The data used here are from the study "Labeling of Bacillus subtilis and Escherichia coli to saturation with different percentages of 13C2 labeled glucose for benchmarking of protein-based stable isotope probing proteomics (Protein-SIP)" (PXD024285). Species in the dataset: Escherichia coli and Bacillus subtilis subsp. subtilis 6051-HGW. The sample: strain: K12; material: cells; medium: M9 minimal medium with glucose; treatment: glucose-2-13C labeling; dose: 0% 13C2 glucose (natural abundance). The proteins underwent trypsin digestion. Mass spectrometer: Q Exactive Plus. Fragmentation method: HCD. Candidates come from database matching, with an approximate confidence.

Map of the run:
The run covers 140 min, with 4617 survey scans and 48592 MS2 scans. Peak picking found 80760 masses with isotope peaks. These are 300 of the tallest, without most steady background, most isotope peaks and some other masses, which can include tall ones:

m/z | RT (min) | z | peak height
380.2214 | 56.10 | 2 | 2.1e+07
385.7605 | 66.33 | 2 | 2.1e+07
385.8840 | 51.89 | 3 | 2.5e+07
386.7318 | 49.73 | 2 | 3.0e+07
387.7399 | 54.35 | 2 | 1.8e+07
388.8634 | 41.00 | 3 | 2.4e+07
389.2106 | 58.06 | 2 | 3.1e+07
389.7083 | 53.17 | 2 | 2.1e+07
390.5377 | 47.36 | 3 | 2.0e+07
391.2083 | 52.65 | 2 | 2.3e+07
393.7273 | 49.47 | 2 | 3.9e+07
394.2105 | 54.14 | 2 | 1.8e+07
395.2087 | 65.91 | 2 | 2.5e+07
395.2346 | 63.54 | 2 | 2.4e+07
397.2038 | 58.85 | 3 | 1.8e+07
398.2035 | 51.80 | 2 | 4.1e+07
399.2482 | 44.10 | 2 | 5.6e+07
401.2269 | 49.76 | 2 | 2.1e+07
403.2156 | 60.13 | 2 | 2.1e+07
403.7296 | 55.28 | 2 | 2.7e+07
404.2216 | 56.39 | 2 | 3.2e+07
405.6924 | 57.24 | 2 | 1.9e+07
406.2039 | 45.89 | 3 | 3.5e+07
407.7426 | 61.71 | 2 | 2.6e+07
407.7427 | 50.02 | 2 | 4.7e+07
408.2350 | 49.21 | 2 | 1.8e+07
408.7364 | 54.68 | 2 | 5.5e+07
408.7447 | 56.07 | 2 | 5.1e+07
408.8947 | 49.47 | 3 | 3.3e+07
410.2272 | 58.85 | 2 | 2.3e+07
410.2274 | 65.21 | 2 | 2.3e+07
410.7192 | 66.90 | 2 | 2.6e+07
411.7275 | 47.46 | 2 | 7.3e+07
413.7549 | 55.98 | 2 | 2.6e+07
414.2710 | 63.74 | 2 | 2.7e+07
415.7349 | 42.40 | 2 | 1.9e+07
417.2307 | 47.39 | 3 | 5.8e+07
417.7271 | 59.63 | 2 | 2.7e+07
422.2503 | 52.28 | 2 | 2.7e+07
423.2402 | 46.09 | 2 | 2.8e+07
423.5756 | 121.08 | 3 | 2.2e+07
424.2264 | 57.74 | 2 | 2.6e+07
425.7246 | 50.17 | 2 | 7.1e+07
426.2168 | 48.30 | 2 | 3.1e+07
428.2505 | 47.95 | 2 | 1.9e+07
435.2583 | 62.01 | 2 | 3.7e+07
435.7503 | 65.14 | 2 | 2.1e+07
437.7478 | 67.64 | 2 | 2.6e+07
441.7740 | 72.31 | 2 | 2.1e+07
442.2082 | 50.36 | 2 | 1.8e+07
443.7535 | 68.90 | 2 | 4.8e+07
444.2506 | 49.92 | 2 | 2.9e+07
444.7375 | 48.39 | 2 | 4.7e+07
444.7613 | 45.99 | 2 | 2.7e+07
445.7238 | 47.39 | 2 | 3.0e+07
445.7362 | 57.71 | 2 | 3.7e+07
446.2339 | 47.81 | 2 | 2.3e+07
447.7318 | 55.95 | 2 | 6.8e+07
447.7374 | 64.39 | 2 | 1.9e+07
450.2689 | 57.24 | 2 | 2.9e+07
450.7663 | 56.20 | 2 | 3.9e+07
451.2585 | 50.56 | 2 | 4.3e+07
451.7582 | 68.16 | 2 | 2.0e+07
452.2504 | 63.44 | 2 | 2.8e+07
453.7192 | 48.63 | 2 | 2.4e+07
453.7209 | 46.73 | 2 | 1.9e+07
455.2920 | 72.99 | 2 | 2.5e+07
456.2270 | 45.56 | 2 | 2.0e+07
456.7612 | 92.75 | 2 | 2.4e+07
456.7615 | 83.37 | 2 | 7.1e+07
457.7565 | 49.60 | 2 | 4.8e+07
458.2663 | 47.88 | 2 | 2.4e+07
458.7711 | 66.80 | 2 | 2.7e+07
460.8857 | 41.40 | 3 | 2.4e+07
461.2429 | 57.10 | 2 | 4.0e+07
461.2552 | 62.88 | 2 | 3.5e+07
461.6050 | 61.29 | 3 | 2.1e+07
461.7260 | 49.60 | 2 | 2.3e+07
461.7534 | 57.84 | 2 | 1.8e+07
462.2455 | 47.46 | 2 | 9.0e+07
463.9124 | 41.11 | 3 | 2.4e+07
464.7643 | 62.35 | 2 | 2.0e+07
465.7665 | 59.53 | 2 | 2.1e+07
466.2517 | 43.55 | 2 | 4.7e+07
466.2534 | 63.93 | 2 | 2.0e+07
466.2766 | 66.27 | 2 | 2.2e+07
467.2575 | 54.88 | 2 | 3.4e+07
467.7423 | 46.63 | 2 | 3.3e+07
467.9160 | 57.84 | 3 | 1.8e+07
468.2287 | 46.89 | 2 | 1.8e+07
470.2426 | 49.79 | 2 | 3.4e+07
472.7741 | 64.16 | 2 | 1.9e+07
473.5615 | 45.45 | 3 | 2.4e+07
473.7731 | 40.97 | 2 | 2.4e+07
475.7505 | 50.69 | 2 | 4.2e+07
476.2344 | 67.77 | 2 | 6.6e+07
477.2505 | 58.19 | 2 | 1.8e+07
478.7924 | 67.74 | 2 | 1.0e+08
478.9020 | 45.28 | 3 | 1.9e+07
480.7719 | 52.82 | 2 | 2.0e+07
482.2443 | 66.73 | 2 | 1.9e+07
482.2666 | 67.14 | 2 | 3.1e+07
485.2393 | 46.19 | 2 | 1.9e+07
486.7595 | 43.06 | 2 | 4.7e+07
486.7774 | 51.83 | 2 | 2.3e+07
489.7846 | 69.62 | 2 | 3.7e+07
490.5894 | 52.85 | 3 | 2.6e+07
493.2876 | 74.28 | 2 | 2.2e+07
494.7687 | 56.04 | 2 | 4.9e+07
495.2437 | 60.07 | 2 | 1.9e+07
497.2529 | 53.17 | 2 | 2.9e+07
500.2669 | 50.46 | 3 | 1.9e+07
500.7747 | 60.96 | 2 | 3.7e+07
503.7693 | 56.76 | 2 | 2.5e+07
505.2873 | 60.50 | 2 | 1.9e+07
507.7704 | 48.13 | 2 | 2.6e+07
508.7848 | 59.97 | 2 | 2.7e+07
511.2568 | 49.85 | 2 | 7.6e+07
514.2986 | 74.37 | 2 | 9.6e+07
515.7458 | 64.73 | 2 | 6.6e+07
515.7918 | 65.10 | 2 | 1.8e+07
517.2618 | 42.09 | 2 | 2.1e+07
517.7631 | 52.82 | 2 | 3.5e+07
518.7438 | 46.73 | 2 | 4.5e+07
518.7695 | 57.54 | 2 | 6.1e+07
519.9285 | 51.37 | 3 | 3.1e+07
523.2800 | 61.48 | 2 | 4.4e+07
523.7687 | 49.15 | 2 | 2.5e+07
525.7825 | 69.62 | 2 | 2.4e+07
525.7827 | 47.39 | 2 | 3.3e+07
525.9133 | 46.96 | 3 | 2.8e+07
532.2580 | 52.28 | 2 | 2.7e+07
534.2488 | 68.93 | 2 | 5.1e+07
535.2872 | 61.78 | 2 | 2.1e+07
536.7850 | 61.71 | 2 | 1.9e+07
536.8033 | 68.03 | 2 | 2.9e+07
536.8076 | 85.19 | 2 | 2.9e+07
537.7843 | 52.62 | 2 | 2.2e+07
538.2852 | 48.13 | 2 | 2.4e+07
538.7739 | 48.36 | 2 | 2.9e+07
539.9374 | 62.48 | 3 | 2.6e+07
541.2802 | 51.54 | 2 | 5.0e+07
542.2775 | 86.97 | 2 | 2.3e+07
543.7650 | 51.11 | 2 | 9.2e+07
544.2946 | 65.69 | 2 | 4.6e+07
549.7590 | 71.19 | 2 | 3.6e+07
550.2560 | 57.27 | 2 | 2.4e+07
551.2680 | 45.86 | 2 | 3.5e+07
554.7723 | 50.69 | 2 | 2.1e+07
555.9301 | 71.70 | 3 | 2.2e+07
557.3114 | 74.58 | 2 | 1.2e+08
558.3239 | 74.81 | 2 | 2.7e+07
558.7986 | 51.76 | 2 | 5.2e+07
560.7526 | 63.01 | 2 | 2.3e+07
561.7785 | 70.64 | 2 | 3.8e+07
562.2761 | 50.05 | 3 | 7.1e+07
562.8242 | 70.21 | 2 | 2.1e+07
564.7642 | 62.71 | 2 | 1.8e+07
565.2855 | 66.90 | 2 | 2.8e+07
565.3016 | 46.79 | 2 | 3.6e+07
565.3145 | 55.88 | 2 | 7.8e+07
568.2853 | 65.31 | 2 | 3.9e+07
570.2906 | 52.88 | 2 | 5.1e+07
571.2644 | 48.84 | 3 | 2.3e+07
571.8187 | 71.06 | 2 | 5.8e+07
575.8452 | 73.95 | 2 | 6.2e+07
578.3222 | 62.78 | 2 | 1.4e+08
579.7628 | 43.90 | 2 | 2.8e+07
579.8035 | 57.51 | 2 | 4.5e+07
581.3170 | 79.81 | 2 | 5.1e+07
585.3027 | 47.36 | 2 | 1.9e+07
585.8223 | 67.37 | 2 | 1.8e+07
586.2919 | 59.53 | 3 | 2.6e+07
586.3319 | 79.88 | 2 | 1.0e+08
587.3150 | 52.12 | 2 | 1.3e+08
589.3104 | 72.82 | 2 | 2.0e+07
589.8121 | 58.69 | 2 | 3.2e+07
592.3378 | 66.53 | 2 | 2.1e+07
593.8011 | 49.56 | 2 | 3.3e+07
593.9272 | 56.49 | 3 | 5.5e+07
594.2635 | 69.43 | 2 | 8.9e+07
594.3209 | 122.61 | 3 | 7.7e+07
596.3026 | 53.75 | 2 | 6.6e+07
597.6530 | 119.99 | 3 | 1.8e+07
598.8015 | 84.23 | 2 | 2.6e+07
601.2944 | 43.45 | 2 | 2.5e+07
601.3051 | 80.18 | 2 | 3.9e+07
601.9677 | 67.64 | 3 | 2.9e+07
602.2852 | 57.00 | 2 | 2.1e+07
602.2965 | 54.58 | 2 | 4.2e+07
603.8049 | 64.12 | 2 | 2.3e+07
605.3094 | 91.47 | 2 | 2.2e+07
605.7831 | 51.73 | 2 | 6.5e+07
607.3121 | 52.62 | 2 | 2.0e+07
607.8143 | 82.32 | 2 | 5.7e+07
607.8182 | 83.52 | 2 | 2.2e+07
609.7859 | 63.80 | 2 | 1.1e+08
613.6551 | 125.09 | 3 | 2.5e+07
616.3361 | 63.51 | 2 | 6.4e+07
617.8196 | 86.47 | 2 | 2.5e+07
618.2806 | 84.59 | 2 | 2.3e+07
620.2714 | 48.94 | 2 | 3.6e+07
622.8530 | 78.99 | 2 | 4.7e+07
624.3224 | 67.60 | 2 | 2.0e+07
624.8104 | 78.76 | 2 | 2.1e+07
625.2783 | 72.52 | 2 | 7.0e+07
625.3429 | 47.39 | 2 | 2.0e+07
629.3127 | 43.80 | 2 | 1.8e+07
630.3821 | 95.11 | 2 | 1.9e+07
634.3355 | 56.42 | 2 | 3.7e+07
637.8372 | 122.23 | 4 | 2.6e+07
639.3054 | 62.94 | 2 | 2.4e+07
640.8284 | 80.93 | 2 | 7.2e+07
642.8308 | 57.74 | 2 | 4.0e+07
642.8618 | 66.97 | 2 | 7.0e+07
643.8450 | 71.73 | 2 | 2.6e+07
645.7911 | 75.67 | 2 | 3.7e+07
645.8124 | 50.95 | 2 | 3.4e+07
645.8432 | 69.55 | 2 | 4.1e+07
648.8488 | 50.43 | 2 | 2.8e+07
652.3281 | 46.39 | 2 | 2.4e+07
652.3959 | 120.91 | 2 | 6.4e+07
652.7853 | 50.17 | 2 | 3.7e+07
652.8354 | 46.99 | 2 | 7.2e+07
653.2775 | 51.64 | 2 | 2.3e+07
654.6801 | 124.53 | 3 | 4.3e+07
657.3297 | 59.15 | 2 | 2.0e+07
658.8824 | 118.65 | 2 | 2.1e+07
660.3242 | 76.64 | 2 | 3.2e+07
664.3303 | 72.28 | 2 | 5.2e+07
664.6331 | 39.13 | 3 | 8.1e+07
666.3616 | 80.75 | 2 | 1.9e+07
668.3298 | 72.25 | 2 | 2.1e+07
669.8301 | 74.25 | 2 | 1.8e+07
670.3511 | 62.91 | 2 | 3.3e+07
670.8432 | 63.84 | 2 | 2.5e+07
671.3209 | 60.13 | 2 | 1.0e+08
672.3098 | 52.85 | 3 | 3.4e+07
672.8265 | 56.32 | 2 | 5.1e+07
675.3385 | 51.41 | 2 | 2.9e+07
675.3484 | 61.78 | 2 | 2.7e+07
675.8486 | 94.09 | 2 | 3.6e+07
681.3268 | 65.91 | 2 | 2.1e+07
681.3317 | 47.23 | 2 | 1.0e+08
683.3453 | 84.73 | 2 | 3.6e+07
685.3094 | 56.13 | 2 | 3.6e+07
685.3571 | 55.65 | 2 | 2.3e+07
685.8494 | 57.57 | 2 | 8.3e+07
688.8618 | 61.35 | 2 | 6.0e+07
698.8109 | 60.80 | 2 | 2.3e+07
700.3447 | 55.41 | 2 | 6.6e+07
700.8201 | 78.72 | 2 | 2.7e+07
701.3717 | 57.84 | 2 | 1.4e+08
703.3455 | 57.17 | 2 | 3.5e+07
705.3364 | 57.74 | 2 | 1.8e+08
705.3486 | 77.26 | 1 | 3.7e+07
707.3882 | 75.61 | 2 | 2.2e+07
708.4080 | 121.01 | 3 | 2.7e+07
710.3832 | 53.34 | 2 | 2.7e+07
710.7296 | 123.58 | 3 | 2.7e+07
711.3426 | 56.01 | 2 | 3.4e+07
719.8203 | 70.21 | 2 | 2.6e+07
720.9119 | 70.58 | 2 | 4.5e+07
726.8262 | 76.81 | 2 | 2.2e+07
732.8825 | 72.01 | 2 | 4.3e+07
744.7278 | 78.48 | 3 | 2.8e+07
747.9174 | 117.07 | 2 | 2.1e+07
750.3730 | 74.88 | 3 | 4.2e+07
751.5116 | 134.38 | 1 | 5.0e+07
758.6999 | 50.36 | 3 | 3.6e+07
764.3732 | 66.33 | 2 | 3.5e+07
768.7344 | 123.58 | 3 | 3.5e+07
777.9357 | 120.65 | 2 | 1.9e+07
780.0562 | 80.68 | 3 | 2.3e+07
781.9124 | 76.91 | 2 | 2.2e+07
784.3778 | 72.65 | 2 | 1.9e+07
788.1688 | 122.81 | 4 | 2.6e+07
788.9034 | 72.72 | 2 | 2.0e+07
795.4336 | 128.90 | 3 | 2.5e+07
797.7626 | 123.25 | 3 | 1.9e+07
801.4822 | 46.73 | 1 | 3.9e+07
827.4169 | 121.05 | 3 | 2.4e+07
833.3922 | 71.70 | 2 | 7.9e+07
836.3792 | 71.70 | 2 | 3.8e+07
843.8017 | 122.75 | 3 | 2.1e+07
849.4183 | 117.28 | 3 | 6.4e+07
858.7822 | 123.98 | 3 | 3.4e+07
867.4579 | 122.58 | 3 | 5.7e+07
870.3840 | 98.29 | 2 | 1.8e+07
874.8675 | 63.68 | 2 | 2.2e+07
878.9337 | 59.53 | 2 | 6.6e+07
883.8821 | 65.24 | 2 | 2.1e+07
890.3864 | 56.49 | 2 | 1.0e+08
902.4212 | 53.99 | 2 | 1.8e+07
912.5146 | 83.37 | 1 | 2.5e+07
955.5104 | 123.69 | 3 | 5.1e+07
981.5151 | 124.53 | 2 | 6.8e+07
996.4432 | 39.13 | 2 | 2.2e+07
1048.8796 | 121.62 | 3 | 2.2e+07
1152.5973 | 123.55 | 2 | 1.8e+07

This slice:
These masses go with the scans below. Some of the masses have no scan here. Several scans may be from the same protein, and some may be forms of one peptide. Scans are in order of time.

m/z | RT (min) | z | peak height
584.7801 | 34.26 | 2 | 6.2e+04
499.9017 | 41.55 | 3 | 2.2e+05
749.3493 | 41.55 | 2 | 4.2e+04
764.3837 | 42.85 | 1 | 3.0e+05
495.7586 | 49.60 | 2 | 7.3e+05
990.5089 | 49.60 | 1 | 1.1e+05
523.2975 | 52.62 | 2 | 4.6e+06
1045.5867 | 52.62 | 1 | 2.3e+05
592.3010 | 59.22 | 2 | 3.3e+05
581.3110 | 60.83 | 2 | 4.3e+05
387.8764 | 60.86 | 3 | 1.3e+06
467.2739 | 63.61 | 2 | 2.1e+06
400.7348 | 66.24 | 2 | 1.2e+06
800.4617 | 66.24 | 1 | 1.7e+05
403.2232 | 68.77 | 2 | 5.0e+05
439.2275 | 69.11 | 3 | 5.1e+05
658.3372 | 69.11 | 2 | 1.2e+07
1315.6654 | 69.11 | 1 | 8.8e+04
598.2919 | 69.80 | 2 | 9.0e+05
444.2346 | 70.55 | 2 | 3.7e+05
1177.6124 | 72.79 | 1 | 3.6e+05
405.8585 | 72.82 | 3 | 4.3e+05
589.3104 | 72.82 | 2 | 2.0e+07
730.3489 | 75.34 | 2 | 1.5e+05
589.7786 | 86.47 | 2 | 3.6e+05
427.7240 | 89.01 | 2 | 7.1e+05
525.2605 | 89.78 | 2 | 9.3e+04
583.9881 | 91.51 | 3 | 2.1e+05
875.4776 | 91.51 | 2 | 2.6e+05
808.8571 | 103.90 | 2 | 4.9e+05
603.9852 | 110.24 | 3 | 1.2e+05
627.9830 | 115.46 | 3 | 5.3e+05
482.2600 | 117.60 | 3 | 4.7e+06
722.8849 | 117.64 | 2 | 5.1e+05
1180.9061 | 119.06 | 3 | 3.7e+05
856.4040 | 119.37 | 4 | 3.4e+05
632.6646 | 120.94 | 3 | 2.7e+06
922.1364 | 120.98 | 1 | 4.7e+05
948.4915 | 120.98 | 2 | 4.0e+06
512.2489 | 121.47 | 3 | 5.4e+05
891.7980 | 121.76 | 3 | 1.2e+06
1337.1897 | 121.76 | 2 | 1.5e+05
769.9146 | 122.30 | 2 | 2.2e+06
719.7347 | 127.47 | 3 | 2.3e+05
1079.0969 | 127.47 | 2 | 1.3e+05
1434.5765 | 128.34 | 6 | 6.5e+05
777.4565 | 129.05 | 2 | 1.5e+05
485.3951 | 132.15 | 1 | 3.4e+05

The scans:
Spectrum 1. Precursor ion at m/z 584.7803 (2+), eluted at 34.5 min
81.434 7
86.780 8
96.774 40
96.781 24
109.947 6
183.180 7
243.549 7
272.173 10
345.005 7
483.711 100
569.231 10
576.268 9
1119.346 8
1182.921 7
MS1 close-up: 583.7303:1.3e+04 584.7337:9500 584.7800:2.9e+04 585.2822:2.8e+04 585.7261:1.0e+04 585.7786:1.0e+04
Peak annotations: 272.173 (y2), 576.268 (precursor-NH3++)
Suggested sequence: C[+57.0215]EENHKVPR, 60%
Source protein: Putative NAD(P)H nitroreductase YdjA (ydjA, P0ACY2), if the peptide is right

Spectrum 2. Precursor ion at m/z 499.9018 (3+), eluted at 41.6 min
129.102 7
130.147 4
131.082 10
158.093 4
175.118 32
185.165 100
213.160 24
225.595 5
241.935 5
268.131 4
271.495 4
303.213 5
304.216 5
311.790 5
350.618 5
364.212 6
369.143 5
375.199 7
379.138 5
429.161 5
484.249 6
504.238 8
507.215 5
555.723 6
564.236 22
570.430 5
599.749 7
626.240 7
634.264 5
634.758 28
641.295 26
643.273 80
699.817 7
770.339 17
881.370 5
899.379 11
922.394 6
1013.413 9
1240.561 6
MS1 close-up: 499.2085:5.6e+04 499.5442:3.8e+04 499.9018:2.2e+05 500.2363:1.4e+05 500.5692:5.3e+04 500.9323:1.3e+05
Peak annotations: 175.118 (y1), 375.199 (y3), 504.238 (y4), 641.295 (y5), 770.339 (y6), 899.379 (y7), 1013.413 (y8), 507.215 (y8++), 564.236 (y9++), 599.749 (y10++), 643.273 (y11++), 699.817 (y12++), 213.160 (b2), 158.093 (y1-NH3), 881.370 (y7-H2O), 555.723 (y9-NH3++), 634.264 (y11-H2O++), 634.758 (y11-NH3++), 185.165 (a2)
Suggested sequence: VLSANNEEHEAER, 99%
Source protein: ATP-dependent DNA helicase Rep (rep, P09980)

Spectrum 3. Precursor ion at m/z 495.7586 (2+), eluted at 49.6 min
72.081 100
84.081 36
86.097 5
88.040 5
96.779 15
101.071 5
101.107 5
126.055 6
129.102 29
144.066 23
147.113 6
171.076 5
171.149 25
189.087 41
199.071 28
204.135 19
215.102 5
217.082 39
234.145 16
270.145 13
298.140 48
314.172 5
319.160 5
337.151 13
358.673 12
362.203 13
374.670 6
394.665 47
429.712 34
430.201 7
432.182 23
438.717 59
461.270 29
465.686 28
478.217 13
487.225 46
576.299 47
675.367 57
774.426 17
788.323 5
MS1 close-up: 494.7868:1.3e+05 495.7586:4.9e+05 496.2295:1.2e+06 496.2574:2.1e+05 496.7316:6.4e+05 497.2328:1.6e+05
Peak annotations: 147.113 (y1), 234.145 (y2), 362.203 (y3), 461.270 (y4), 576.299 (y5), 675.367 (y6), 774.426 (y7), 217.082 (b2), 129.102 (y1-H2O), 199.071 (b2-H2O), 298.140 (b3-H2O), 88.040 (a1), 189.087 (a2), 215.102 (int VD), 314.172 (int VVD), 72.081 (immonium V), 84.081 (immonium K-NH3), 101.071 (immonium Q), 101.107 (immonium K)
Suggested sequence: DTVVDVQSK, 99%
Source protein: Glucans biosynthesis protein G (mdoG, P67556)

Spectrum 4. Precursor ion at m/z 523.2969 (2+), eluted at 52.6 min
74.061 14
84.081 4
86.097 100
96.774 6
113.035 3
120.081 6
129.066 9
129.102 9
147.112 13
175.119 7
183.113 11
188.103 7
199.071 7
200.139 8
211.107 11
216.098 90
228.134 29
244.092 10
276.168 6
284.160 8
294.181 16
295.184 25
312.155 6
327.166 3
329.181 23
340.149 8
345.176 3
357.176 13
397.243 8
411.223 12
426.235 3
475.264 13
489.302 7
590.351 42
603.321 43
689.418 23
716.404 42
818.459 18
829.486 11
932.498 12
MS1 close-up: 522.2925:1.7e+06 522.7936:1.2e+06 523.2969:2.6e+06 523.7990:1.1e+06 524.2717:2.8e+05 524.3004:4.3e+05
Peak annotations: 147.112 (y1), 489.302 (y5), 590.351 (y6), 689.418 (y7), 818.459 (y8), 932.498 (y9), 228.134 (b2), 357.176 (b3), 129.102 (y1-H2O), 211.107 (b2-NH3), 340.149 (b3-NH3), 200.139 (a2), 329.181 (a3), 216.098 (int NE-CO), 244.092 (int NE), 345.176 (int TATA), 74.061 (immonium T), 84.081 (immonium K-NH3), 86.097 (immonium L/I)
Suggested sequence: INEVTATAVK, 99%
Source protein: Glucans biosynthesis protein G (mdoG, P67556)

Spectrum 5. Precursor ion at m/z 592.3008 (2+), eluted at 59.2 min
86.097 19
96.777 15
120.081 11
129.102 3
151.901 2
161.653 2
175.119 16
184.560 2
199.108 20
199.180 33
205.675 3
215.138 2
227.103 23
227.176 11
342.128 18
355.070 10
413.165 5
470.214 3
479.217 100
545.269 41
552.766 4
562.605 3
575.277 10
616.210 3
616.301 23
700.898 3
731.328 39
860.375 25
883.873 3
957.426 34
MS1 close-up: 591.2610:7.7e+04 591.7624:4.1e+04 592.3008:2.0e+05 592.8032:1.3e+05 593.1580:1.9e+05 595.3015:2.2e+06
Peak annotations: 175.119 (y1), 545.269 (y5), 616.301 (y6), 731.328 (y7), 860.375 (y8), 957.426 (y9), 479.217 (y9++), 227.176 (b2), 470.214 (y9-H2O++), 199.180 (a2), 199.108 (int PE-CO), 227.103 (int PE), 342.128 (int PED), 413.165 (int PEDA), 86.097 (immonium L/I)
Suggested sequence: LLPEDAPSADR, 99%
Source protein: Lipopolysaccharide heptosyltransferase 3 (waaQ, P25742)

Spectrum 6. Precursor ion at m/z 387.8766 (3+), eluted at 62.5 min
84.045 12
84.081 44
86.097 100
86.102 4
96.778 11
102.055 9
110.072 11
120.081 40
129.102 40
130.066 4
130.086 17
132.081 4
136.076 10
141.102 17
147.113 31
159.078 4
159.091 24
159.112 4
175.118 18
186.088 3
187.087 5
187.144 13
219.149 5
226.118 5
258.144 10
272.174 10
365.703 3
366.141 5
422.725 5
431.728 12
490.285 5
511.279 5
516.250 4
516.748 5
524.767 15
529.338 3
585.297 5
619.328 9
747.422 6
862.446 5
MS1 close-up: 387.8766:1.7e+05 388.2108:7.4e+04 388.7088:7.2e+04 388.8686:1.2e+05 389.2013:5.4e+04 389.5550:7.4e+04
Peak annotations: 147.113 (y1), 490.285 (y4), 619.328 (y5), 747.422 (y6), 862.446 (y7), 431.728 (y7++), 524.767 (y8++), 129.102 (y1-H2O), 130.086 (y1-NH3), 258.144 (y2-H2O), 130.066 (y2-NH3++), 365.703 (y6-NH3++), 422.725 (y7-H2O++), 516.250 (y8-NH3++), 272.174 (a2), 84.045 (immonium E-H2O), 84.081 (immonium K-NH3), 86.097 (immonium L/I), 102.055 (immonium E), 159.091 (immonium W), 516.748 (y8-NH3++ iso1)
Suggested sequence: LWDKETLEK, 99%
Source protein: Phosphoribosylaminoimidazole-succinocarboxamide synthase (purC, P0A7D9)

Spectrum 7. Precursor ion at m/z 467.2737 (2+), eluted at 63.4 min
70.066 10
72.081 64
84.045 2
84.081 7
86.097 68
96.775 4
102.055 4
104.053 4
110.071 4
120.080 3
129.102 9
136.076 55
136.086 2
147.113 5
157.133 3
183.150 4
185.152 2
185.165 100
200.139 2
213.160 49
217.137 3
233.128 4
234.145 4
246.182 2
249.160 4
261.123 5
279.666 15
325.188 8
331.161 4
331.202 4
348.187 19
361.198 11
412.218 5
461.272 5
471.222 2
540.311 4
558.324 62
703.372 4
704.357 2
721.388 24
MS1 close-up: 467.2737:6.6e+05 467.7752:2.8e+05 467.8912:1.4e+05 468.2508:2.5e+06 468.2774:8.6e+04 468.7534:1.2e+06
Peak annotations: 147.113 (y1), 234.145 (y2), 348.187 (y3), 461.272 (y4), 558.324 (y5), 279.666 (y5++), 721.388 (y6), 361.198 (y6++), 213.160 (b2), 129.102 (y1-H2O), 331.161 (y3-NH3), 540.311 (y5-H2O), 703.372 (y6-H2O), 704.357 (y6-NH3), 185.165 (a2), 233.128 (int YP-CO), 261.123 (int YP), 325.188 (int PIN), 412.218 (int PINS), 70.066 (immonium P), 72.081 (immonium V), 84.081 (immonium K-NH3), 86.097 (immonium L/I), 136.076 (immonium Y)
Suggested sequence: VLYPINSK, 99%
Source protein: Glucans biosynthesis protein G (mdoG, P67556)

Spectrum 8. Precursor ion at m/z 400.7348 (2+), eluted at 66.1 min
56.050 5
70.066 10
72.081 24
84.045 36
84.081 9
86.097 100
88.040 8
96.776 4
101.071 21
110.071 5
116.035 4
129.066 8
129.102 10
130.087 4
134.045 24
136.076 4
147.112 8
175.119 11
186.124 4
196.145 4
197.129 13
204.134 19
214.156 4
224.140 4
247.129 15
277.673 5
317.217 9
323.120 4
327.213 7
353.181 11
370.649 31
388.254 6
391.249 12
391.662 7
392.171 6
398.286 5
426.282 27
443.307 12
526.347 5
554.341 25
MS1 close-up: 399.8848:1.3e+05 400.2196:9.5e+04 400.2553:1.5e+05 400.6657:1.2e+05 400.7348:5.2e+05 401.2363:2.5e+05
Peak annotations: 134.045 (y1), 247.129 (y2), 327.213 (b3), 426.282 (b4), 554.341 (b5), 277.673 (b5++), 116.035 (y1-H2O), 398.286 (a4), 526.347 (a5), 72.081 (immonium V), 84.045 (immonium Q-NH3), 86.097 (immonium L/I), 88.040 (immonium D), 101.071 (immonium Q)
Suggested sequence: RLGVQLD, 90%
Source protein: Phosphoribosylaminoimidazole-succinocarboxamide synthase (purC, P0A7D9)

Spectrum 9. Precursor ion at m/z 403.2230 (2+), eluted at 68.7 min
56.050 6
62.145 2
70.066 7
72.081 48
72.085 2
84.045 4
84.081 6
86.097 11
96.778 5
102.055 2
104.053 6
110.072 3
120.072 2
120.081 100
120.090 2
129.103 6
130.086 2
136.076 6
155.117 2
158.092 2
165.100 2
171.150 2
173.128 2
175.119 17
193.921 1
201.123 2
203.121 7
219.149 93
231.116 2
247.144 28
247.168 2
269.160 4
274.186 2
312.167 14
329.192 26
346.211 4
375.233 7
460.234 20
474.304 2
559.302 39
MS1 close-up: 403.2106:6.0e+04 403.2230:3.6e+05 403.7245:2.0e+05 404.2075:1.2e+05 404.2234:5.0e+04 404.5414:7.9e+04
Peak annotations: 175.119 (y1), 329.192 (y3), 460.234 (y4), 559.302 (y5), 247.144 (b2), 346.211 (b3), 158.092 (y1-NH3), 312.167 (y3-NH3), 219.149 (a2), 203.121 (int VM-CO), 231.116 (int VM), 70.066 (immonium P), 72.081 (immonium V), 104.053 (immonium M), 120.081 (immonium F)
Suggested sequence: FVVMPGR, 95%
Source protein: Glucans biosynthesis protein G (mdoG, P67556)

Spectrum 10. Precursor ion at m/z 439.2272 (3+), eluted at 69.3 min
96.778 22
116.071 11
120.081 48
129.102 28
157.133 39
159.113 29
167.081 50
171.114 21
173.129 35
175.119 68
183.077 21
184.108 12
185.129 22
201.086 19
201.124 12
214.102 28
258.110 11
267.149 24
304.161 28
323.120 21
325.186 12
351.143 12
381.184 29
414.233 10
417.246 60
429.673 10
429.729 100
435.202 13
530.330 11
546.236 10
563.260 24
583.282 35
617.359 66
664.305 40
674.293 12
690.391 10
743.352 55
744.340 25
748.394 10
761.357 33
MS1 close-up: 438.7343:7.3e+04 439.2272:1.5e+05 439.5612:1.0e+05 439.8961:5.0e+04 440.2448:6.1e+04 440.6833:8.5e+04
Peak annotations: 175.119 (y1), 304.161 (y2), 435.202 (y3), 563.260 (y4), 664.305 (y5), 761.357 (y6), 381.184 (y6++), 185.129 (b2), 546.236 (y4-NH3), 743.352 (y6-H2O), 744.340 (y6-NH3), 157.133 (a2), 258.110 (int EAG)
Suggested sequence: LAEAGIPTQMER, 99%
Source protein: Phosphoribosylaminoimidazole-succinocarboxamide synthase (purC, P0A7D9)

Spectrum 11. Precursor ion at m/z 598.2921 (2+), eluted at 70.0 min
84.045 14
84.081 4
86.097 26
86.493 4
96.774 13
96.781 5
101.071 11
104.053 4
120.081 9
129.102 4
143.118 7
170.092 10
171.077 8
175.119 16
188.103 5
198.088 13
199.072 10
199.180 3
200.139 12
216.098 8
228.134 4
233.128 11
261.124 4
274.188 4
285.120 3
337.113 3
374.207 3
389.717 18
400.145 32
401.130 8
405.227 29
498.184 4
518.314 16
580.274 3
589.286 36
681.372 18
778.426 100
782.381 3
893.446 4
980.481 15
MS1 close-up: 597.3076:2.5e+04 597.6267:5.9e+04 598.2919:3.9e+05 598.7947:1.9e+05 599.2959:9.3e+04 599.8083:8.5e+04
Peak annotations: 175.119 (y1), 274.188 (y2), 405.227 (y3), 518.314 (y4), 681.372 (y5), 778.426 (y6), 389.717 (y6++), 893.446 (y7), 980.481 (y8), 216.098 (b2), 198.088 (b2-H2O), 199.072 (b2-NH3), 285.120 (b3-H2O), 400.145 (b4-H2O), 401.130 (b4-NH3), 498.184 (b5-NH3), 101.071 (a1), 188.103 (a2), 589.286 (precursor-H2O++), 233.128 (int PY-CO), 261.124 (int PY), 374.207 (int PYI), 84.045 (immonium Q-NH3), 86.097 (immonium L/I), 104.053 (immonium M)
Suggested sequence: QSSDPYIMVR, 99%
Source protein: Intermembrane phospholipid transport system lipoprotein MlaA (mlaA, P76506)

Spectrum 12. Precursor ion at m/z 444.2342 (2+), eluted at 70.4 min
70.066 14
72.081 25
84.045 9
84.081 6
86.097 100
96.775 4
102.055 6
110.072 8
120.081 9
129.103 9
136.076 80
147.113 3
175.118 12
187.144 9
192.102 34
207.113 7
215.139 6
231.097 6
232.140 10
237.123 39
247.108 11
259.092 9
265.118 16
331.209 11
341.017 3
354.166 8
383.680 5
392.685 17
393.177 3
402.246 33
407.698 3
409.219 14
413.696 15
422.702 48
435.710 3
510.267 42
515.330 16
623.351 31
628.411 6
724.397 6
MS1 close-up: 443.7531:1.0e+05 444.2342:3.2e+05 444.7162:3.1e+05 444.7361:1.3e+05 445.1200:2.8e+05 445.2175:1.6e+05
Peak annotations: 175.118 (y1), 409.219 (y3), 510.267 (y4), 623.351 (y5), 724.397 (y6), 265.118 (b2), 247.108 (b2-H2O), 237.123 (a2), 187.144 (int TI-CO), 215.139 (int TI), 86.097 (immonium L/I), 120.081 (immonium F), 136.076 (immonium Y)
Suggested sequence: YTITFSR, 99%
Source protein: Glucans biosynthesis protein G (mdoG, P67556)

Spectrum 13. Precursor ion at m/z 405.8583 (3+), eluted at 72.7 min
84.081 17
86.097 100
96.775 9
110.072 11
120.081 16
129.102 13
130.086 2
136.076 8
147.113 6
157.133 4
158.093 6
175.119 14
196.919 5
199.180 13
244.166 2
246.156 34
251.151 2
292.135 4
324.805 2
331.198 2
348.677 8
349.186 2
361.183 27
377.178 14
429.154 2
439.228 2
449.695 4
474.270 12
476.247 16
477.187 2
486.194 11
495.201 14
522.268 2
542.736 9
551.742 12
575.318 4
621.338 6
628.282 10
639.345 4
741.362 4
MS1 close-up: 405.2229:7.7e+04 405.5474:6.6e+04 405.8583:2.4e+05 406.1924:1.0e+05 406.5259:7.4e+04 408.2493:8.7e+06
Peak annotations: 147.113 (y1), 495.201 (y8++), 551.742 (y9++), 129.102 (y1-H2O), 130.086 (y1-NH3), 486.194 (y8-H2O++), 542.736 (y9-H2O++), 199.180 (a2), 84.081 (immonium K-NH3), 86.097 (immonium L/I)
Suggested sequence: LLSDTEC[+57.0215]LVK, carrying a calcium ion in place of two protons (+37.947 Da) at an undetermined site, 40%
Source protein: Phosphoribosylaminoimidazole-succinocarboxamide synthase (purC, P0A7D9), if the peptide is right

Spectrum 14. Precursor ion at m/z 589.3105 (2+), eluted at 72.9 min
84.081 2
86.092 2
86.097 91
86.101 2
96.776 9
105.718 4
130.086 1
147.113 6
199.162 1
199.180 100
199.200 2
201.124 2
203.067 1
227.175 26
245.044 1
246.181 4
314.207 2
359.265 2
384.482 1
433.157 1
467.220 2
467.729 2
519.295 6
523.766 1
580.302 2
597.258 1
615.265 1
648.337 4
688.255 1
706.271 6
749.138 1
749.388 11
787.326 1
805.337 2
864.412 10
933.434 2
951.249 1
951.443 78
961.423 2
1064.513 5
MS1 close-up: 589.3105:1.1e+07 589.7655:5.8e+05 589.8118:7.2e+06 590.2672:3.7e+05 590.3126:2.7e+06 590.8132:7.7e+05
Peak annotations: 147.113 (y1), 246.181 (y2), 359.265 (y3), 519.295 (y4), 648.337 (y5), 749.388 (y6), 864.412 (y7), 951.443 (y8), 227.175 (b2), 314.207 (b3), 130.086 (y1-NH3), 933.434 (y8-H2O), 467.220 (y8-H2O++), 523.766 (y9-H2O++), 199.180 (a2), 580.302 (precursor-H2O++), 201.124 (int LS), 203.067 (int SD), 433.157 (int SDTE), 84.081 (immonium K-NH3), 86.097 (immonium L/I)
Suggested sequence: LLSDTEC[+57.0215]LVK, 99%
Source protein: Phosphoribosylaminoimidazole-succinocarboxamide synthase (purC, P0A7D9)

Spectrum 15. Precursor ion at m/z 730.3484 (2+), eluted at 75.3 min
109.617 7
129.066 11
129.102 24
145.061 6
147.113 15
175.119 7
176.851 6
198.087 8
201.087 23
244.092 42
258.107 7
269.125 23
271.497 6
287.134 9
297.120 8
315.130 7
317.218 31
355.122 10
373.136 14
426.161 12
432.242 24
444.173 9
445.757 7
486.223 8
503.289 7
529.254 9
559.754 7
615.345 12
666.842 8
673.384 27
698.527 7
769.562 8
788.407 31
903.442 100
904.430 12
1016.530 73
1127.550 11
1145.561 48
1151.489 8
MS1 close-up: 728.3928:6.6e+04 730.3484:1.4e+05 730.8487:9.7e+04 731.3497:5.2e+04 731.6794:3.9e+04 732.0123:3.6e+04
Peak annotations: -
Suggested sequence: no confident match

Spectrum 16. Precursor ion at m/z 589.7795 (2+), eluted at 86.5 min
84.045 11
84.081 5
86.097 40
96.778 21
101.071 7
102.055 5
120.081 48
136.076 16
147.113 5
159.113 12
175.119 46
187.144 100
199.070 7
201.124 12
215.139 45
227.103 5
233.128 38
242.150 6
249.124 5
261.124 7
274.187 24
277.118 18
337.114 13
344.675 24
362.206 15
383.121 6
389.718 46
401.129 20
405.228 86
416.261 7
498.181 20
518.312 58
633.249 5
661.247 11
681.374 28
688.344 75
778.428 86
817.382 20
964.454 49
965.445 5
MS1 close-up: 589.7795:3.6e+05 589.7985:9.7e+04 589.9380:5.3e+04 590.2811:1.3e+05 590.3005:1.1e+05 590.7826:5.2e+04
Compared with scan 11, the neutral mass is about 17.03 Da lighter. The peaks in common include scan 11's y1, y2, y3, y4, y5, y6 and y6++. Shifted by that mass: scan 11's b2 to 199.070.
Peak annotations: 175.119 (y1), 274.187 (y2), 405.228 (y3), 518.312 (y4), 681.374 (y5), 778.428 (y6), 389.718 (y6++), 199.070 (b2), 401.129 (b4), 498.181 (b5), 661.247 (b6), 383.121 (b4-H2O), 84.045 (a1), 633.249 (a6), 233.128 (int PY-CO), 261.124 (int PY), 86.097 (immonium L/I), 101.071 (immonium Q), 136.076 (immonium Y)
Suggested sequence: [-17.0265]-QSSDPYIMVR, 99%
Source protein: Intermembrane phospholipid transport system lipoprotein MlaA (mlaA, P76506)
Looks chimeric with: TLFEPGEMVR (2+), giving 215.139 (b2), 362.206 (b3), 688.344 (y6), 817.382 (y7), 964.454 (y8)

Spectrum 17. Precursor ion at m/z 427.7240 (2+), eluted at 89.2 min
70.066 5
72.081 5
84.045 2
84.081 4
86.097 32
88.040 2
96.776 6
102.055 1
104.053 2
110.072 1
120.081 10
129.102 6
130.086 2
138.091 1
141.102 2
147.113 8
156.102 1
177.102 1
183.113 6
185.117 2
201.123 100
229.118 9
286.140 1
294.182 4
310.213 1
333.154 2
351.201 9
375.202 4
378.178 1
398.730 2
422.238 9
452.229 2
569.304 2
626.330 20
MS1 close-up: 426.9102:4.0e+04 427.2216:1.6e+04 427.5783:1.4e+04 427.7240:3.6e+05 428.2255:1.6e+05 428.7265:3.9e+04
Peak annotations: 147.113 (y1), 294.182 (y2), 351.201 (y3), 422.238 (y4), 569.304 (y5), 626.330 (y6), 229.118 (b2), 286.140 (b3), 129.102 (y1-H2O), 130.086 (y1-NH3), 88.040 (a1), 201.123 (a2), 333.154 (int GFAG), 84.081 (immonium K-NH3), 86.097 (immonium L/I), 120.081 (immonium F)
Suggested sequence: DLGFAGFK, 99%
Source protein: Glucans biosynthesis protein G (mdoG, P67556)

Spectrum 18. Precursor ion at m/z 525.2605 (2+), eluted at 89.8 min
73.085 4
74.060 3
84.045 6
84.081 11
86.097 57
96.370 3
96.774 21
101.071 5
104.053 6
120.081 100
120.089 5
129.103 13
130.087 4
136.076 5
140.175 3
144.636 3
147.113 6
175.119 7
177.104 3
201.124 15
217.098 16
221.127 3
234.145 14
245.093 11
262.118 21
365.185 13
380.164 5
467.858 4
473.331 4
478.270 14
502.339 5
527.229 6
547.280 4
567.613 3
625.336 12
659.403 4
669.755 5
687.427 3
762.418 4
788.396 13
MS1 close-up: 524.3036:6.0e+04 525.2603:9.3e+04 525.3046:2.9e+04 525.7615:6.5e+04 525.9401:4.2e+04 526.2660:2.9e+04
Peak annotations: 147.113 (y1), 234.145 (y2), 365.185 (y3), 478.270 (y4), 625.336 (y5), 788.396 (y6), 262.118 (b2), 129.103 (y1-H2O), 130.087 (y1-NH3), 245.093 (b2-NH3), 84.081 (immonium K-NH3), 86.097 (immonium L/I), 104.053 (immonium M), 120.081 (immonium F), 136.076 (immonium Y)
Suggested sequence: FNYFIMSK, 99%
Source protein: Phosphoribosylaminoimidazole-succinocarboxamide synthase (purC, P0A7D9)

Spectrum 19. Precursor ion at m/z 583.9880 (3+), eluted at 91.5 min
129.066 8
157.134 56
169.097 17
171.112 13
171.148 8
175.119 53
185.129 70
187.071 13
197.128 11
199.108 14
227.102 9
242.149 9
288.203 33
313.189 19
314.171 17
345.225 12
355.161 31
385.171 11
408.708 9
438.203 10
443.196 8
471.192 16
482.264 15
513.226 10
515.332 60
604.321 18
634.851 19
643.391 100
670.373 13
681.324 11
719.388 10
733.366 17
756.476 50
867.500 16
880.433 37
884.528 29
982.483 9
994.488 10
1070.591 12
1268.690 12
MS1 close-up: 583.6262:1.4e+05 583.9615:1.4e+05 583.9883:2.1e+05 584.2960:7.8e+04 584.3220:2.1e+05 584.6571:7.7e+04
Peak annotations: 175.119 (y1), 288.203 (y2), 515.332 (y4), 643.391 (y5), 756.476 (y6), 884.528 (y7), 1070.591 (y9), 1268.690 (y11), 634.851 (y11++), 670.373 (y12++), 185.129 (b2), 314.171 (b3), 482.264 (b5), 994.488 (b10), 867.500 (y7-NH3), 157.134 (a2), 169.097 (int PA), 171.112 (int PT-CO), 187.071 (int GE), 199.108 (int PT), 227.102 (int EP), 242.149 (int QL), 385.171 (int PTGE)
Suggested sequence: LAEPAPTGEQLQNILR, 99%
Source protein: Putative NAD(P)H nitroreductase YdjA (ydjA, P0ACY2)
Looks chimeric with: QAIPEQTTFEQMVAR (3+), giving 313.189 (b3), 345.225 (y3), 604.321 (y5), 733.366 (y6), 880.433 (y7)

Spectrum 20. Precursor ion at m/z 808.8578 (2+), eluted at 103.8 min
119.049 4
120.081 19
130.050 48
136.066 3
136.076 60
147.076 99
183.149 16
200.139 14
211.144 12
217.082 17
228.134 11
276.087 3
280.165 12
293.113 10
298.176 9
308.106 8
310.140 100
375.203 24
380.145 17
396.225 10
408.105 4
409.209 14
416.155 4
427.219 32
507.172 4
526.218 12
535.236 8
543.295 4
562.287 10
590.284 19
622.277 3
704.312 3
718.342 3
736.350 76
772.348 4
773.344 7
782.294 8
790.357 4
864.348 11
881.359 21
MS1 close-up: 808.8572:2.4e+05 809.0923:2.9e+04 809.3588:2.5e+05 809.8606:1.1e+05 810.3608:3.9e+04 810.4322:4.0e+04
Peak annotations: 147.076 (y1), 310.140 (y2), 526.218 (y4), 736.350 (y6), 228.134 (b2), 375.203 (b3), 535.236 (b4), 782.294 (b6), 881.359 (b7), 130.050 (y1-NH3), 293.113 (y2-NH3), 718.342 (y6-H2O), 864.348 (b7-NH3), 200.139 (a2), 183.149 (int PI-CO), 211.144 (int PI), 217.082 (int SE), 280.165 (int PIS-H2O), 298.176 (int PIS), 308.106 (int FC[+57.0215]), 380.145 (int SEY), 427.219 (int PISE), 507.172 (int C[+57.0215]SC[+57.0215]V), 590.284 (int PISEY), 120.081 (immonium F), 136.076 (immonium Y)
Suggested sequence: NLFC[+57.0215]SC[+57.0215]VPISEYQ, 99%
Source protein: Glycine dehydrogenase (decarboxylating) (gcvP, Q8XD33)

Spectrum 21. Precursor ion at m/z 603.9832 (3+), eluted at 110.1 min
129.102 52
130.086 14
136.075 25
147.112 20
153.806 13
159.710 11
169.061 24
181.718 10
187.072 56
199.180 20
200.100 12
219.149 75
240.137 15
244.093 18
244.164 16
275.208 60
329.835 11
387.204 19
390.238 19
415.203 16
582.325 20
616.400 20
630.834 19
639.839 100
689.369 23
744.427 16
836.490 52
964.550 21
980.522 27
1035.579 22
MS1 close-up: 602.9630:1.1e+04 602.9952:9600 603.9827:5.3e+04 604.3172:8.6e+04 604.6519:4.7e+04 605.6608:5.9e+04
Peak annotations: -
Suggested sequence: no confident match

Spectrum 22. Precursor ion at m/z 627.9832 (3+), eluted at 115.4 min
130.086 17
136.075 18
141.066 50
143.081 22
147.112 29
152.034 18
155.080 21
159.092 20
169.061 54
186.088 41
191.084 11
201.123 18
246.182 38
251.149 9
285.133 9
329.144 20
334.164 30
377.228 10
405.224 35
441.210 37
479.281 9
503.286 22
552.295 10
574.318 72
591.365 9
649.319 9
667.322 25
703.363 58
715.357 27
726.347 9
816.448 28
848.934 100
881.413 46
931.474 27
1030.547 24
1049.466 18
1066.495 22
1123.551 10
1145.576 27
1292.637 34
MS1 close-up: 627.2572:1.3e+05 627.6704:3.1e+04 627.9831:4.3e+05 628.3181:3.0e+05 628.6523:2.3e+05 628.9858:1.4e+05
Peak annotations: 147.112 (y1), 246.182 (y2), 503.286 (y4), 574.318 (y5), 703.363 (y6), 816.448 (y7), 931.474 (y8), 1030.547 (y9), 1145.576 (y10), 1292.637 (y11), 715.357 (y12++), 848.934 (y15++), 186.088 (b2), 1066.495 (b10), 130.086 (y1-NH3), 169.061 (b2-NH3), 1049.466 (b10-NH3), 155.080 (int PG), 251.149 (int IH), 285.133 (int HF), 329.144 (int EAQ), 405.224 (int PGIH), 552.295 (int PGIHF), 667.322 (int PGIHFD)
Suggested sequence: ANPGIHFDVDLEAQEVK, 99%
Source protein: 3-isopropylmalate dehydratase small subunit (leuD, P30126)

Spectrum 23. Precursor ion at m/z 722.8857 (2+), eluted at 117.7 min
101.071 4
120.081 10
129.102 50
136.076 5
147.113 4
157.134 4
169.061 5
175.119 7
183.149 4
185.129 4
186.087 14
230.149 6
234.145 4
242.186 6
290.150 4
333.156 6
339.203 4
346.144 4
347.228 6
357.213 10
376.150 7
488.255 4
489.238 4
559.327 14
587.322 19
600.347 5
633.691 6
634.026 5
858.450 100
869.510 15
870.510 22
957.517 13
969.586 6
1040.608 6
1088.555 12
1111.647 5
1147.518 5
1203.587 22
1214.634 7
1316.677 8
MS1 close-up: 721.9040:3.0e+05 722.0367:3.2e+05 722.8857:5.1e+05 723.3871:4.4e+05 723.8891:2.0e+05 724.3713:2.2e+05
Peak annotations: 175.119 (y1), 858.450 (y7), 957.517 (y8), 1088.555 (y9), 1203.587 (y10), 1316.677 (y11), 242.186 (b2), 357.213 (b3), 488.255 (b4), 587.322 (b5), 339.203 (b3-H2O), 559.327 (a5), 346.144 (int DMV)
Suggested sequence: KLDMVPVEC[+57.0215]VVR, 99%
Source protein: Phosphoribosylaminoimidazole-succinocarboxamide synthase (purC, P0A7D9)

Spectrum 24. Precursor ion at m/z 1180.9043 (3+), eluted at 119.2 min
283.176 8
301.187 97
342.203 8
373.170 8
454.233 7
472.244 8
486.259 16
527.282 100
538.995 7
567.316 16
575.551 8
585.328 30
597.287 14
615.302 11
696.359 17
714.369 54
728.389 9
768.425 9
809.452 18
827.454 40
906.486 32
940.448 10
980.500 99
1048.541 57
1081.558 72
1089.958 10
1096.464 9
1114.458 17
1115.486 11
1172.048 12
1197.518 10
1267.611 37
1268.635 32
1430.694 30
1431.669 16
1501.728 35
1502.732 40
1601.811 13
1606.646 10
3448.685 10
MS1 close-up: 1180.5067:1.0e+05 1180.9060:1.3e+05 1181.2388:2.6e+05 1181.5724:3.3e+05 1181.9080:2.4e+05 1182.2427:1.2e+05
Peak annotations: 301.187 (y3), 527.282 (y5), 768.425 (y7), 980.500 (y9), 1081.558 (y10), 1267.611 (y11), 1430.694 (y12), 1501.728 (y13), 373.170 (b4), 486.259 (b5), 585.328 (b6), 714.369 (b7), 827.454 (b8), 283.176 (y3-H2O), 567.316 (b6-H2O), 696.359 (b7-H2O), 809.452 (b8-H2O), 906.486 (b9-H2O), 342.203 (int VEL), 1502.732 (y13 iso1)
Suggested sequence: GSVELVEIPTNDETNDNIVAYWTPDQLPEPGK, 90%
Source protein: Glucans biosynthesis protein G (mdoG, P67556)

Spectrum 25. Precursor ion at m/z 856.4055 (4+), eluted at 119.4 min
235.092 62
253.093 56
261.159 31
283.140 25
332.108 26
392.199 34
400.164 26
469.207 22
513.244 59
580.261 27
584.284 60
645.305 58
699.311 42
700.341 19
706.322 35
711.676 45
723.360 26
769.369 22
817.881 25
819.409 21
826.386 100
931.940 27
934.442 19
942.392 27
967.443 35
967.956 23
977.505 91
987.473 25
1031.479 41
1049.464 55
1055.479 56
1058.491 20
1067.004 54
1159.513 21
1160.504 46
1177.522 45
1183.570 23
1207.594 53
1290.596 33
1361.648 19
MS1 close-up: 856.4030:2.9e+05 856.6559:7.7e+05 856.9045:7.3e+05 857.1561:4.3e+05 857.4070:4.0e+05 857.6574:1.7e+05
Peak annotations: 235.092 (y2), 706.322 (y6), 819.409 (y7), 934.442 (y8), 1049.464 (y9), 1177.522 (y10), 1290.596 (y11), 1361.648 (y12), 253.093 (b2), 400.164 (b3), 513.244 (b4), 584.284 (b5), 699.311 (b6), 942.392 (b9), 1055.479 (b10), 1183.570 (b11), 769.369 (b14++), 826.386 (b15++), 931.940 (b17++), 967.443 (b18++), 645.305 (b18+++), 1031.479 (b19++), 1067.004 (b20++), 711.676 (b20+++), 987.473 (b27+++), 332.108 (y3-H2O), 1159.513 (y10-H2O), 1160.504 (y10-NH3), 580.261 (y10-H2O++), 817.881 (b15-NH3++), 1058.491 (b20-NH3++), 261.159 (int FI), 283.140 (int PNA), 469.207 (int PQEN)
Suggested sequence: HDFIAN[+0.9840]GGELKPQENPNAQAIQDDLKDIDSE, 99%
Source protein: Intermembrane phospholipid transport system lipoprotein MlaA (mlaA, P76506)

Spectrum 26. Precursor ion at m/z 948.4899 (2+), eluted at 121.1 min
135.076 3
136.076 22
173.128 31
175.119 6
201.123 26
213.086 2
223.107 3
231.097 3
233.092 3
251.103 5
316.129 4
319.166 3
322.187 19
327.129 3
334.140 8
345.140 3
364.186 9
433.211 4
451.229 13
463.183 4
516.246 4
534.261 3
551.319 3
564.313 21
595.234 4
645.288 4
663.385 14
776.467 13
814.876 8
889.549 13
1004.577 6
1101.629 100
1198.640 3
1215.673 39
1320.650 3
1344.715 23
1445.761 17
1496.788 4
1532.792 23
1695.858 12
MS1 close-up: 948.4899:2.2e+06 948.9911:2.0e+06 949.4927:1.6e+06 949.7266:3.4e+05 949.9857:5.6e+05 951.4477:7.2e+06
Peak annotations: 175.119 (y1), 322.187 (y2), 451.229 (y3), 564.313 (y4), 663.385 (y5), 776.467 (y6), 889.549 (y7), 1004.577 (y8), 1101.629 (y9), 551.319 (y9++), 1215.673 (y10), 1344.715 (y11), 1532.792 (y13), 1695.858 (y14), 201.123 (b2), 364.186 (b3), 1445.761 (b13), 1198.640 (y10-NH3), 433.211 (b4-H2O), 534.261 (b5-H2O), 173.128 (a2), 213.086 (int PD), 223.107 (int YS-CO), 231.097 (int TE), 233.092 (int YS-H2O), 251.103 (int YS), 327.129 (int NPD), 345.140 (int TEN), 136.076 (immonium Y)
Suggested sequence: TVYSTENPDLLVLEFR, 99%
Source protein: Phosphoribosylaminoimidazole-succinocarboxamide synthase (purC, P0A7D9)

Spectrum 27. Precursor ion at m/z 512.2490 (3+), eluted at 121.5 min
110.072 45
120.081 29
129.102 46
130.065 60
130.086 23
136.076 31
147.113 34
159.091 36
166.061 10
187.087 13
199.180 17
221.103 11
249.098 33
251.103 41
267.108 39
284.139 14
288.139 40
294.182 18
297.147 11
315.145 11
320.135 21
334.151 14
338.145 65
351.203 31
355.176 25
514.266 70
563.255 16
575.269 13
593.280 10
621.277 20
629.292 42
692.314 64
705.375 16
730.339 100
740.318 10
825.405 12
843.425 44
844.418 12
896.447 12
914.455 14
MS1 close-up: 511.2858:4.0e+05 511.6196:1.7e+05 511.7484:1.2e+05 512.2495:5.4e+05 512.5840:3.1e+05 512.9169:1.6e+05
Peak annotations: 147.113 (y1), 294.182 (y2), 351.203 (y3), 514.266 (y4), 629.292 (y5), 730.339 (y6), 843.425 (y7), 914.455 (y8), 267.108 (b2), 338.145 (b3), 621.277 (b5), 692.314 (b6), 129.102 (y1-H2O), 130.086 (y1-NH3), 825.405 (y7-H2O), 896.447 (y8-H2O), 249.098 (b2-H2O), 320.135 (b3-H2O), 593.280 (a5), 284.139 (int PW), 355.176 (int APW), 110.072 (immonium H), 120.081 (immonium F), 136.076 (immonium Y), 159.091 (immonium W)
Suggested sequence: EHAPWALTDYGFK, 99%
Source protein: 3-isopropylmalate dehydratase small subunit (leuD, P30126)

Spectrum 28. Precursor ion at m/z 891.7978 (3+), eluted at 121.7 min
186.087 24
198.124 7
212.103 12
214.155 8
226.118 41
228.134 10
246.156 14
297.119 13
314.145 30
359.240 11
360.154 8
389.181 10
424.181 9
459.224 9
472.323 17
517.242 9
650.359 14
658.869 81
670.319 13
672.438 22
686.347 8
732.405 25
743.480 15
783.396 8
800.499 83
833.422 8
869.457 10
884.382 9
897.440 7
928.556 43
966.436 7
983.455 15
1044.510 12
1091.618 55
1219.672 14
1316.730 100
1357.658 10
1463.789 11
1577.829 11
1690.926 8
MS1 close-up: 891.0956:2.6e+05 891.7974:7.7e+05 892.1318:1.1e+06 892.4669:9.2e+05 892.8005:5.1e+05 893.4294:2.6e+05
Peak annotations: 246.156 (y2), 359.240 (y3), 472.323 (y4), 672.438 (y6), 743.480 (y7), 800.499 (y8), 928.556 (y9), 1091.618 (y10), 1219.672 (y11), 1316.730 (y12), 658.869 (y12++), 1463.789 (y13), 732.405 (y13++), 1577.829 (y14), 1690.926 (y15), 186.087 (b2), 314.145 (b3), 884.382 (b8), 983.455 (b9), 1357.658 (b12), 650.359 (y12-NH3++), 297.119 (b3-NH3), 966.436 (b9-NH3), 198.124 (int QP-CO), 212.103 (int PN), 226.118 (int QP), 228.134 (int LN), 360.154 (int PDF), 389.181 (int PQY), 424.181 (int PNPD), 459.224 (int PDFV), 517.242 (int PQYQ), 670.319 (int PNPDFV), 686.347 (int PDFVLN)
Suggested sequence: GQQPNPDFVLNFPQYQGASILLAR, 99%
Source protein: 3-isopropylmalate dehydratase small subunit (leuD, P30126)

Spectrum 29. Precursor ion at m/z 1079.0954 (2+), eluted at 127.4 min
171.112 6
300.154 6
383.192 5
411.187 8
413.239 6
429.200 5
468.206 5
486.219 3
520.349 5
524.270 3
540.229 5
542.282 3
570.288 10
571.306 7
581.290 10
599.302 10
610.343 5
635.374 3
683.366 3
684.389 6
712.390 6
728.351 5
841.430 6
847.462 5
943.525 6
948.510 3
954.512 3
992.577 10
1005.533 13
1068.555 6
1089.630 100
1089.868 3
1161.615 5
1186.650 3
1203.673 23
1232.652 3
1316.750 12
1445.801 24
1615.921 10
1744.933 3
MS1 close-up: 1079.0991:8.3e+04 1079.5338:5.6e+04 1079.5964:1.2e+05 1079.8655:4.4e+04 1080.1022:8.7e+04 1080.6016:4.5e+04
Peak annotations: 520.349 (y4), 635.374 (y5), 992.577 (y8), 1089.630 (y9), 1203.673 (y10), 1316.750 (y11), 1445.801 (y12), 1615.921 (y14), 1744.933 (y15), 171.112 (b2), 413.239 (b4), 542.282 (b5), 599.302 (b6), 712.390 (b7), 841.430 (b8), 954.512 (b9), 1068.555 (b10), 1186.650 (y10-NH3), 524.270 (b5-H2O), 581.290 (b6-H2O), 571.306 (a6), 684.389 (a7), 300.154 (int GIE), 429.200 (int GIEE), 570.288 (int PPLFD)
Suggested sequence: LGIEEGIELNPPLFDLFLK, 98%
Source protein: Phosphoribosylaminoimidazole-succinocarboxamide synthase (purC, P0A7D9)

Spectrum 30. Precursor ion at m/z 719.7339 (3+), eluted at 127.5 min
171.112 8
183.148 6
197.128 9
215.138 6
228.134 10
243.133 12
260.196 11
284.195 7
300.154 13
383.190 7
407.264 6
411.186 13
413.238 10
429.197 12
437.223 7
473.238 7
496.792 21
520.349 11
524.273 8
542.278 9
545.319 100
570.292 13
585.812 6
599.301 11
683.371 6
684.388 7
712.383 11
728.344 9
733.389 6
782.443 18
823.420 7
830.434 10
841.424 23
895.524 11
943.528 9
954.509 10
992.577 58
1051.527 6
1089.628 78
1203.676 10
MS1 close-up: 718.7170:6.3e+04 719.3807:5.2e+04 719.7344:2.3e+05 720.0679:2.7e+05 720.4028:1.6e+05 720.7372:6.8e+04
The same neutral mass as scan 29, in a different charge state and at about the same time. Shared peaks include scan 29's b6, b7, b8, b9, y4, y8, y9 and y10.
Peak annotations: 260.196 (y2), 407.264 (y3), 520.349 (y4), 782.443 (y6), 895.524 (y7), 992.577 (y8), 496.792 (y8++), 1089.628 (y9), 545.319 (y9++), 1203.676 (y10), 171.112 (b2), 284.195 (b3), 413.238 (b4), 542.278 (b5), 599.301 (b6), 712.383 (b7), 841.424 (b8), 954.509 (b9), 524.273 (b5-H2O), 823.420 (b8-H2O), 1051.527 (b10-NH3), 684.388 (a7), 215.138 (int IE-CO), 228.134 (int LN), 243.133 (int IE), 300.154 (int GIE), 429.197 (int GIEE), 473.238 (int PLFD), 570.292 (int PPLFD), 683.371 (int PPLFDL), 733.389 (int PLFDLF)
Suggested sequence: LGIEEGIELNPPLFDLFLK, 99%
Source protein: Phosphoribosylaminoimidazole-succinocarboxamide synthase (purC, P0A7D9)

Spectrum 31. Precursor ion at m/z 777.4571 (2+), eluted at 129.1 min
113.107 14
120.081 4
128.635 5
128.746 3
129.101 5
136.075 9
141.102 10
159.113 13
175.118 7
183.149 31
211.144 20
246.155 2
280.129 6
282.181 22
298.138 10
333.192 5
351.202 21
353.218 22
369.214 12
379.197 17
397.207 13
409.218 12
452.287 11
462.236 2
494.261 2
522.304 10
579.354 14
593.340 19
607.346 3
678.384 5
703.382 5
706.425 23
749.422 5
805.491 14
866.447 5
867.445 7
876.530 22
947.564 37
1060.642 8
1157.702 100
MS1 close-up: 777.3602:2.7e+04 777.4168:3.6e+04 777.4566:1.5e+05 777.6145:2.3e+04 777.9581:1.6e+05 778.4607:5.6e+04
Peak annotations: 175.118 (y1), 246.155 (y2), 409.218 (y3), 522.304 (y4), 593.340 (y5), 706.425 (y6), 805.491 (y7), 876.530 (y8), 947.564 (y9), 1060.642 (y10), 1157.702 (y11), 579.354 (y11++), 298.138 (b3), 397.207 (b4), 494.261 (b5), 607.346 (b6), 678.384 (b7), 749.422 (b8), 280.129 (b3-H2O), 379.197 (b4-H2O), 369.214 (a4), 183.149 (int PL-CO), 211.144 (int PL), 282.181 (int PLA), 353.218 (int PLAA), 452.287 (int PLAAV), 136.075 (immonium Y)
Suggested sequence: [-17.0265]-QVSVPLAAVLAIYAR, 99%
Source protein: Stringent starvation protein B (sspB, P0AFZ4)

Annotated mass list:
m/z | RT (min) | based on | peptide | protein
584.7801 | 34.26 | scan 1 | C[+57.0215]EENHKVPR (uncertain) | ydjA, if the peptide is right
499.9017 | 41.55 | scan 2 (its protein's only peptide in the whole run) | VLSANNEEHEAER | rep (rests on one peptide)
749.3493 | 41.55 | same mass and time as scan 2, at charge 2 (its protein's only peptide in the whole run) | VLSANNEEHEAER | rep (rests on one peptide)
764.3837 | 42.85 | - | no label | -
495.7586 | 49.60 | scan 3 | DTVVDVQSK | mdoG
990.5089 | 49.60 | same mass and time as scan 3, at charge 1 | DTVVDVQSK | mdoG
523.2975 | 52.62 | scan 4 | INEVTATAVK | mdoG
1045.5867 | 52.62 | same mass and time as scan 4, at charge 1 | INEVTATAVK | mdoG
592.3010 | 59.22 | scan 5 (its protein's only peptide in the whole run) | LLPEDAPSADR | waaQ (rests on one peptide)
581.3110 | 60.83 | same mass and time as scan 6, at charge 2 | LWDKETLEK | purC
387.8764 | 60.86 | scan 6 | LWDKETLEK | purC
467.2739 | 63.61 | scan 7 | VLYPINSK | mdoG
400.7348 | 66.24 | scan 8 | RLGVQLD | purC
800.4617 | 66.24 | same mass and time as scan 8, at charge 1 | RLGVQLD | purC
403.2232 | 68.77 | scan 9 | FVVMPGR | mdoG
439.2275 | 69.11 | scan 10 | LAEAGIPTQMER | purC
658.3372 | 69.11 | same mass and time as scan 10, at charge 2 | LAEAGIPTQMER | purC
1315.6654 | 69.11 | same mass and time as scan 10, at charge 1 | LAEAGIPTQMER | purC
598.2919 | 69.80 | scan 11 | QSSDPYIMVR | mlaA
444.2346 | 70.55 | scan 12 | YTITFSR | mdoG
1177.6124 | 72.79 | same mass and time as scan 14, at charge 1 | LLSDTEC[+57.0215]LVK | purC
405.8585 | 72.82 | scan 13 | LLSDTEC[+57.0215]LVK, carrying a calcium ion in place of two protons (+37.947 Da) at an undetermined site (only a guess) | purC, if the peptide is right
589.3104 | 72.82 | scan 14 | LLSDTEC[+57.0215]LVK | purC
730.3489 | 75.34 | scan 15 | no label | -
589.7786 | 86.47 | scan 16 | [-17.0265]-QSSDPYIMVR | mlaA
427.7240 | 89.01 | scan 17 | DLGFAGFK | mdoG
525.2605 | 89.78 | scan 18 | FNYFIMSK | purC
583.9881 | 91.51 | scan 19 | LAEPAPTGEQLQNILR | ydjA
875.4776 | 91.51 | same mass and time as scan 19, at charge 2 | LAEPAPTGEQLQNILR | ydjA
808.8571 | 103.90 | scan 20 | NLFC[+57.0215]SC[+57.0215]VPISEYQ | gcvP
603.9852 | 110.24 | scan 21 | no label | -
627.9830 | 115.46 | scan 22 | ANPGIHFDVDLEAQEVK | leuD
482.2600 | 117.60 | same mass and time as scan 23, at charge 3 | KLDMVPVEC[+57.0215]VVR | purC
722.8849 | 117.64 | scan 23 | KLDMVPVEC[+57.0215]VVR | purC
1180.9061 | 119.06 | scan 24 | GSVELVEIPTNDETNDNIVAYWTPDQLPEPGK | mdoG
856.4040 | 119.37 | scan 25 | HDFIAN[+0.9840]GGELKPQENPNAQAIQDDLKDIDSE | mlaA
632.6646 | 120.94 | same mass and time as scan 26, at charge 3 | TVYSTENPDLLVLEFR | purC
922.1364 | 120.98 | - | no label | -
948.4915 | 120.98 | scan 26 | TVYSTENPDLLVLEFR | purC
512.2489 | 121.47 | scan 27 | EHAPWALTDYGFK | leuD
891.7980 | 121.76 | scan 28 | GQQPNPDFVLNFPQYQGASILLAR | leuD
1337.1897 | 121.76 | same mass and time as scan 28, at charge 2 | GQQPNPDFVLNFPQYQGASILLAR | leuD
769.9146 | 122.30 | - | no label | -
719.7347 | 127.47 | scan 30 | LGIEEGIELNPPLFDLFLK | purC
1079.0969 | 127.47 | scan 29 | LGIEEGIELNPPLFDLFLK | purC
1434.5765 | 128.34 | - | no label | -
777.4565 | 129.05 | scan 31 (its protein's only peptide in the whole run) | [-17.0265]-QVSVPLAAVLAIYAR | sspB (rests on one peptide)
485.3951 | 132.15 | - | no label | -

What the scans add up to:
- Scans 3, 4, 7, 9, 12, 17 and 24: 7 peptides of Glucans biosynthesis protein G (mdoG, P67556). These scans cover residues 95-104, 127-142, 220-235, 346-377 and 383-389 of its 511 residues.
- Scans 6, 8, 10, 14, 18, 23, 26, 29 and 30: 8 peptides of Phosphoribosylaminoimidazole-succinocarboxamide synthase (purC, P0A7D9). These scans cover residues 14-29, 53-94, 105-123, 200-208 and 231-237 of its 237 residues. Scan 13 may belong here too.
- Scans 11, 16 and 25: 2 peptides of Intermembrane phospholipid transport system lipoprotein MlaA (mlaA, P76506). These scans cover residues 205-214 and 221-251 of its 251 residues.
- Scans 22, 27 and 28: 3 peptides of 3-isopropylmalate dehydratase small subunit (leuD, P30126). These scans cover residues 54-77, 87-99 and 138-154 of its 201 residues.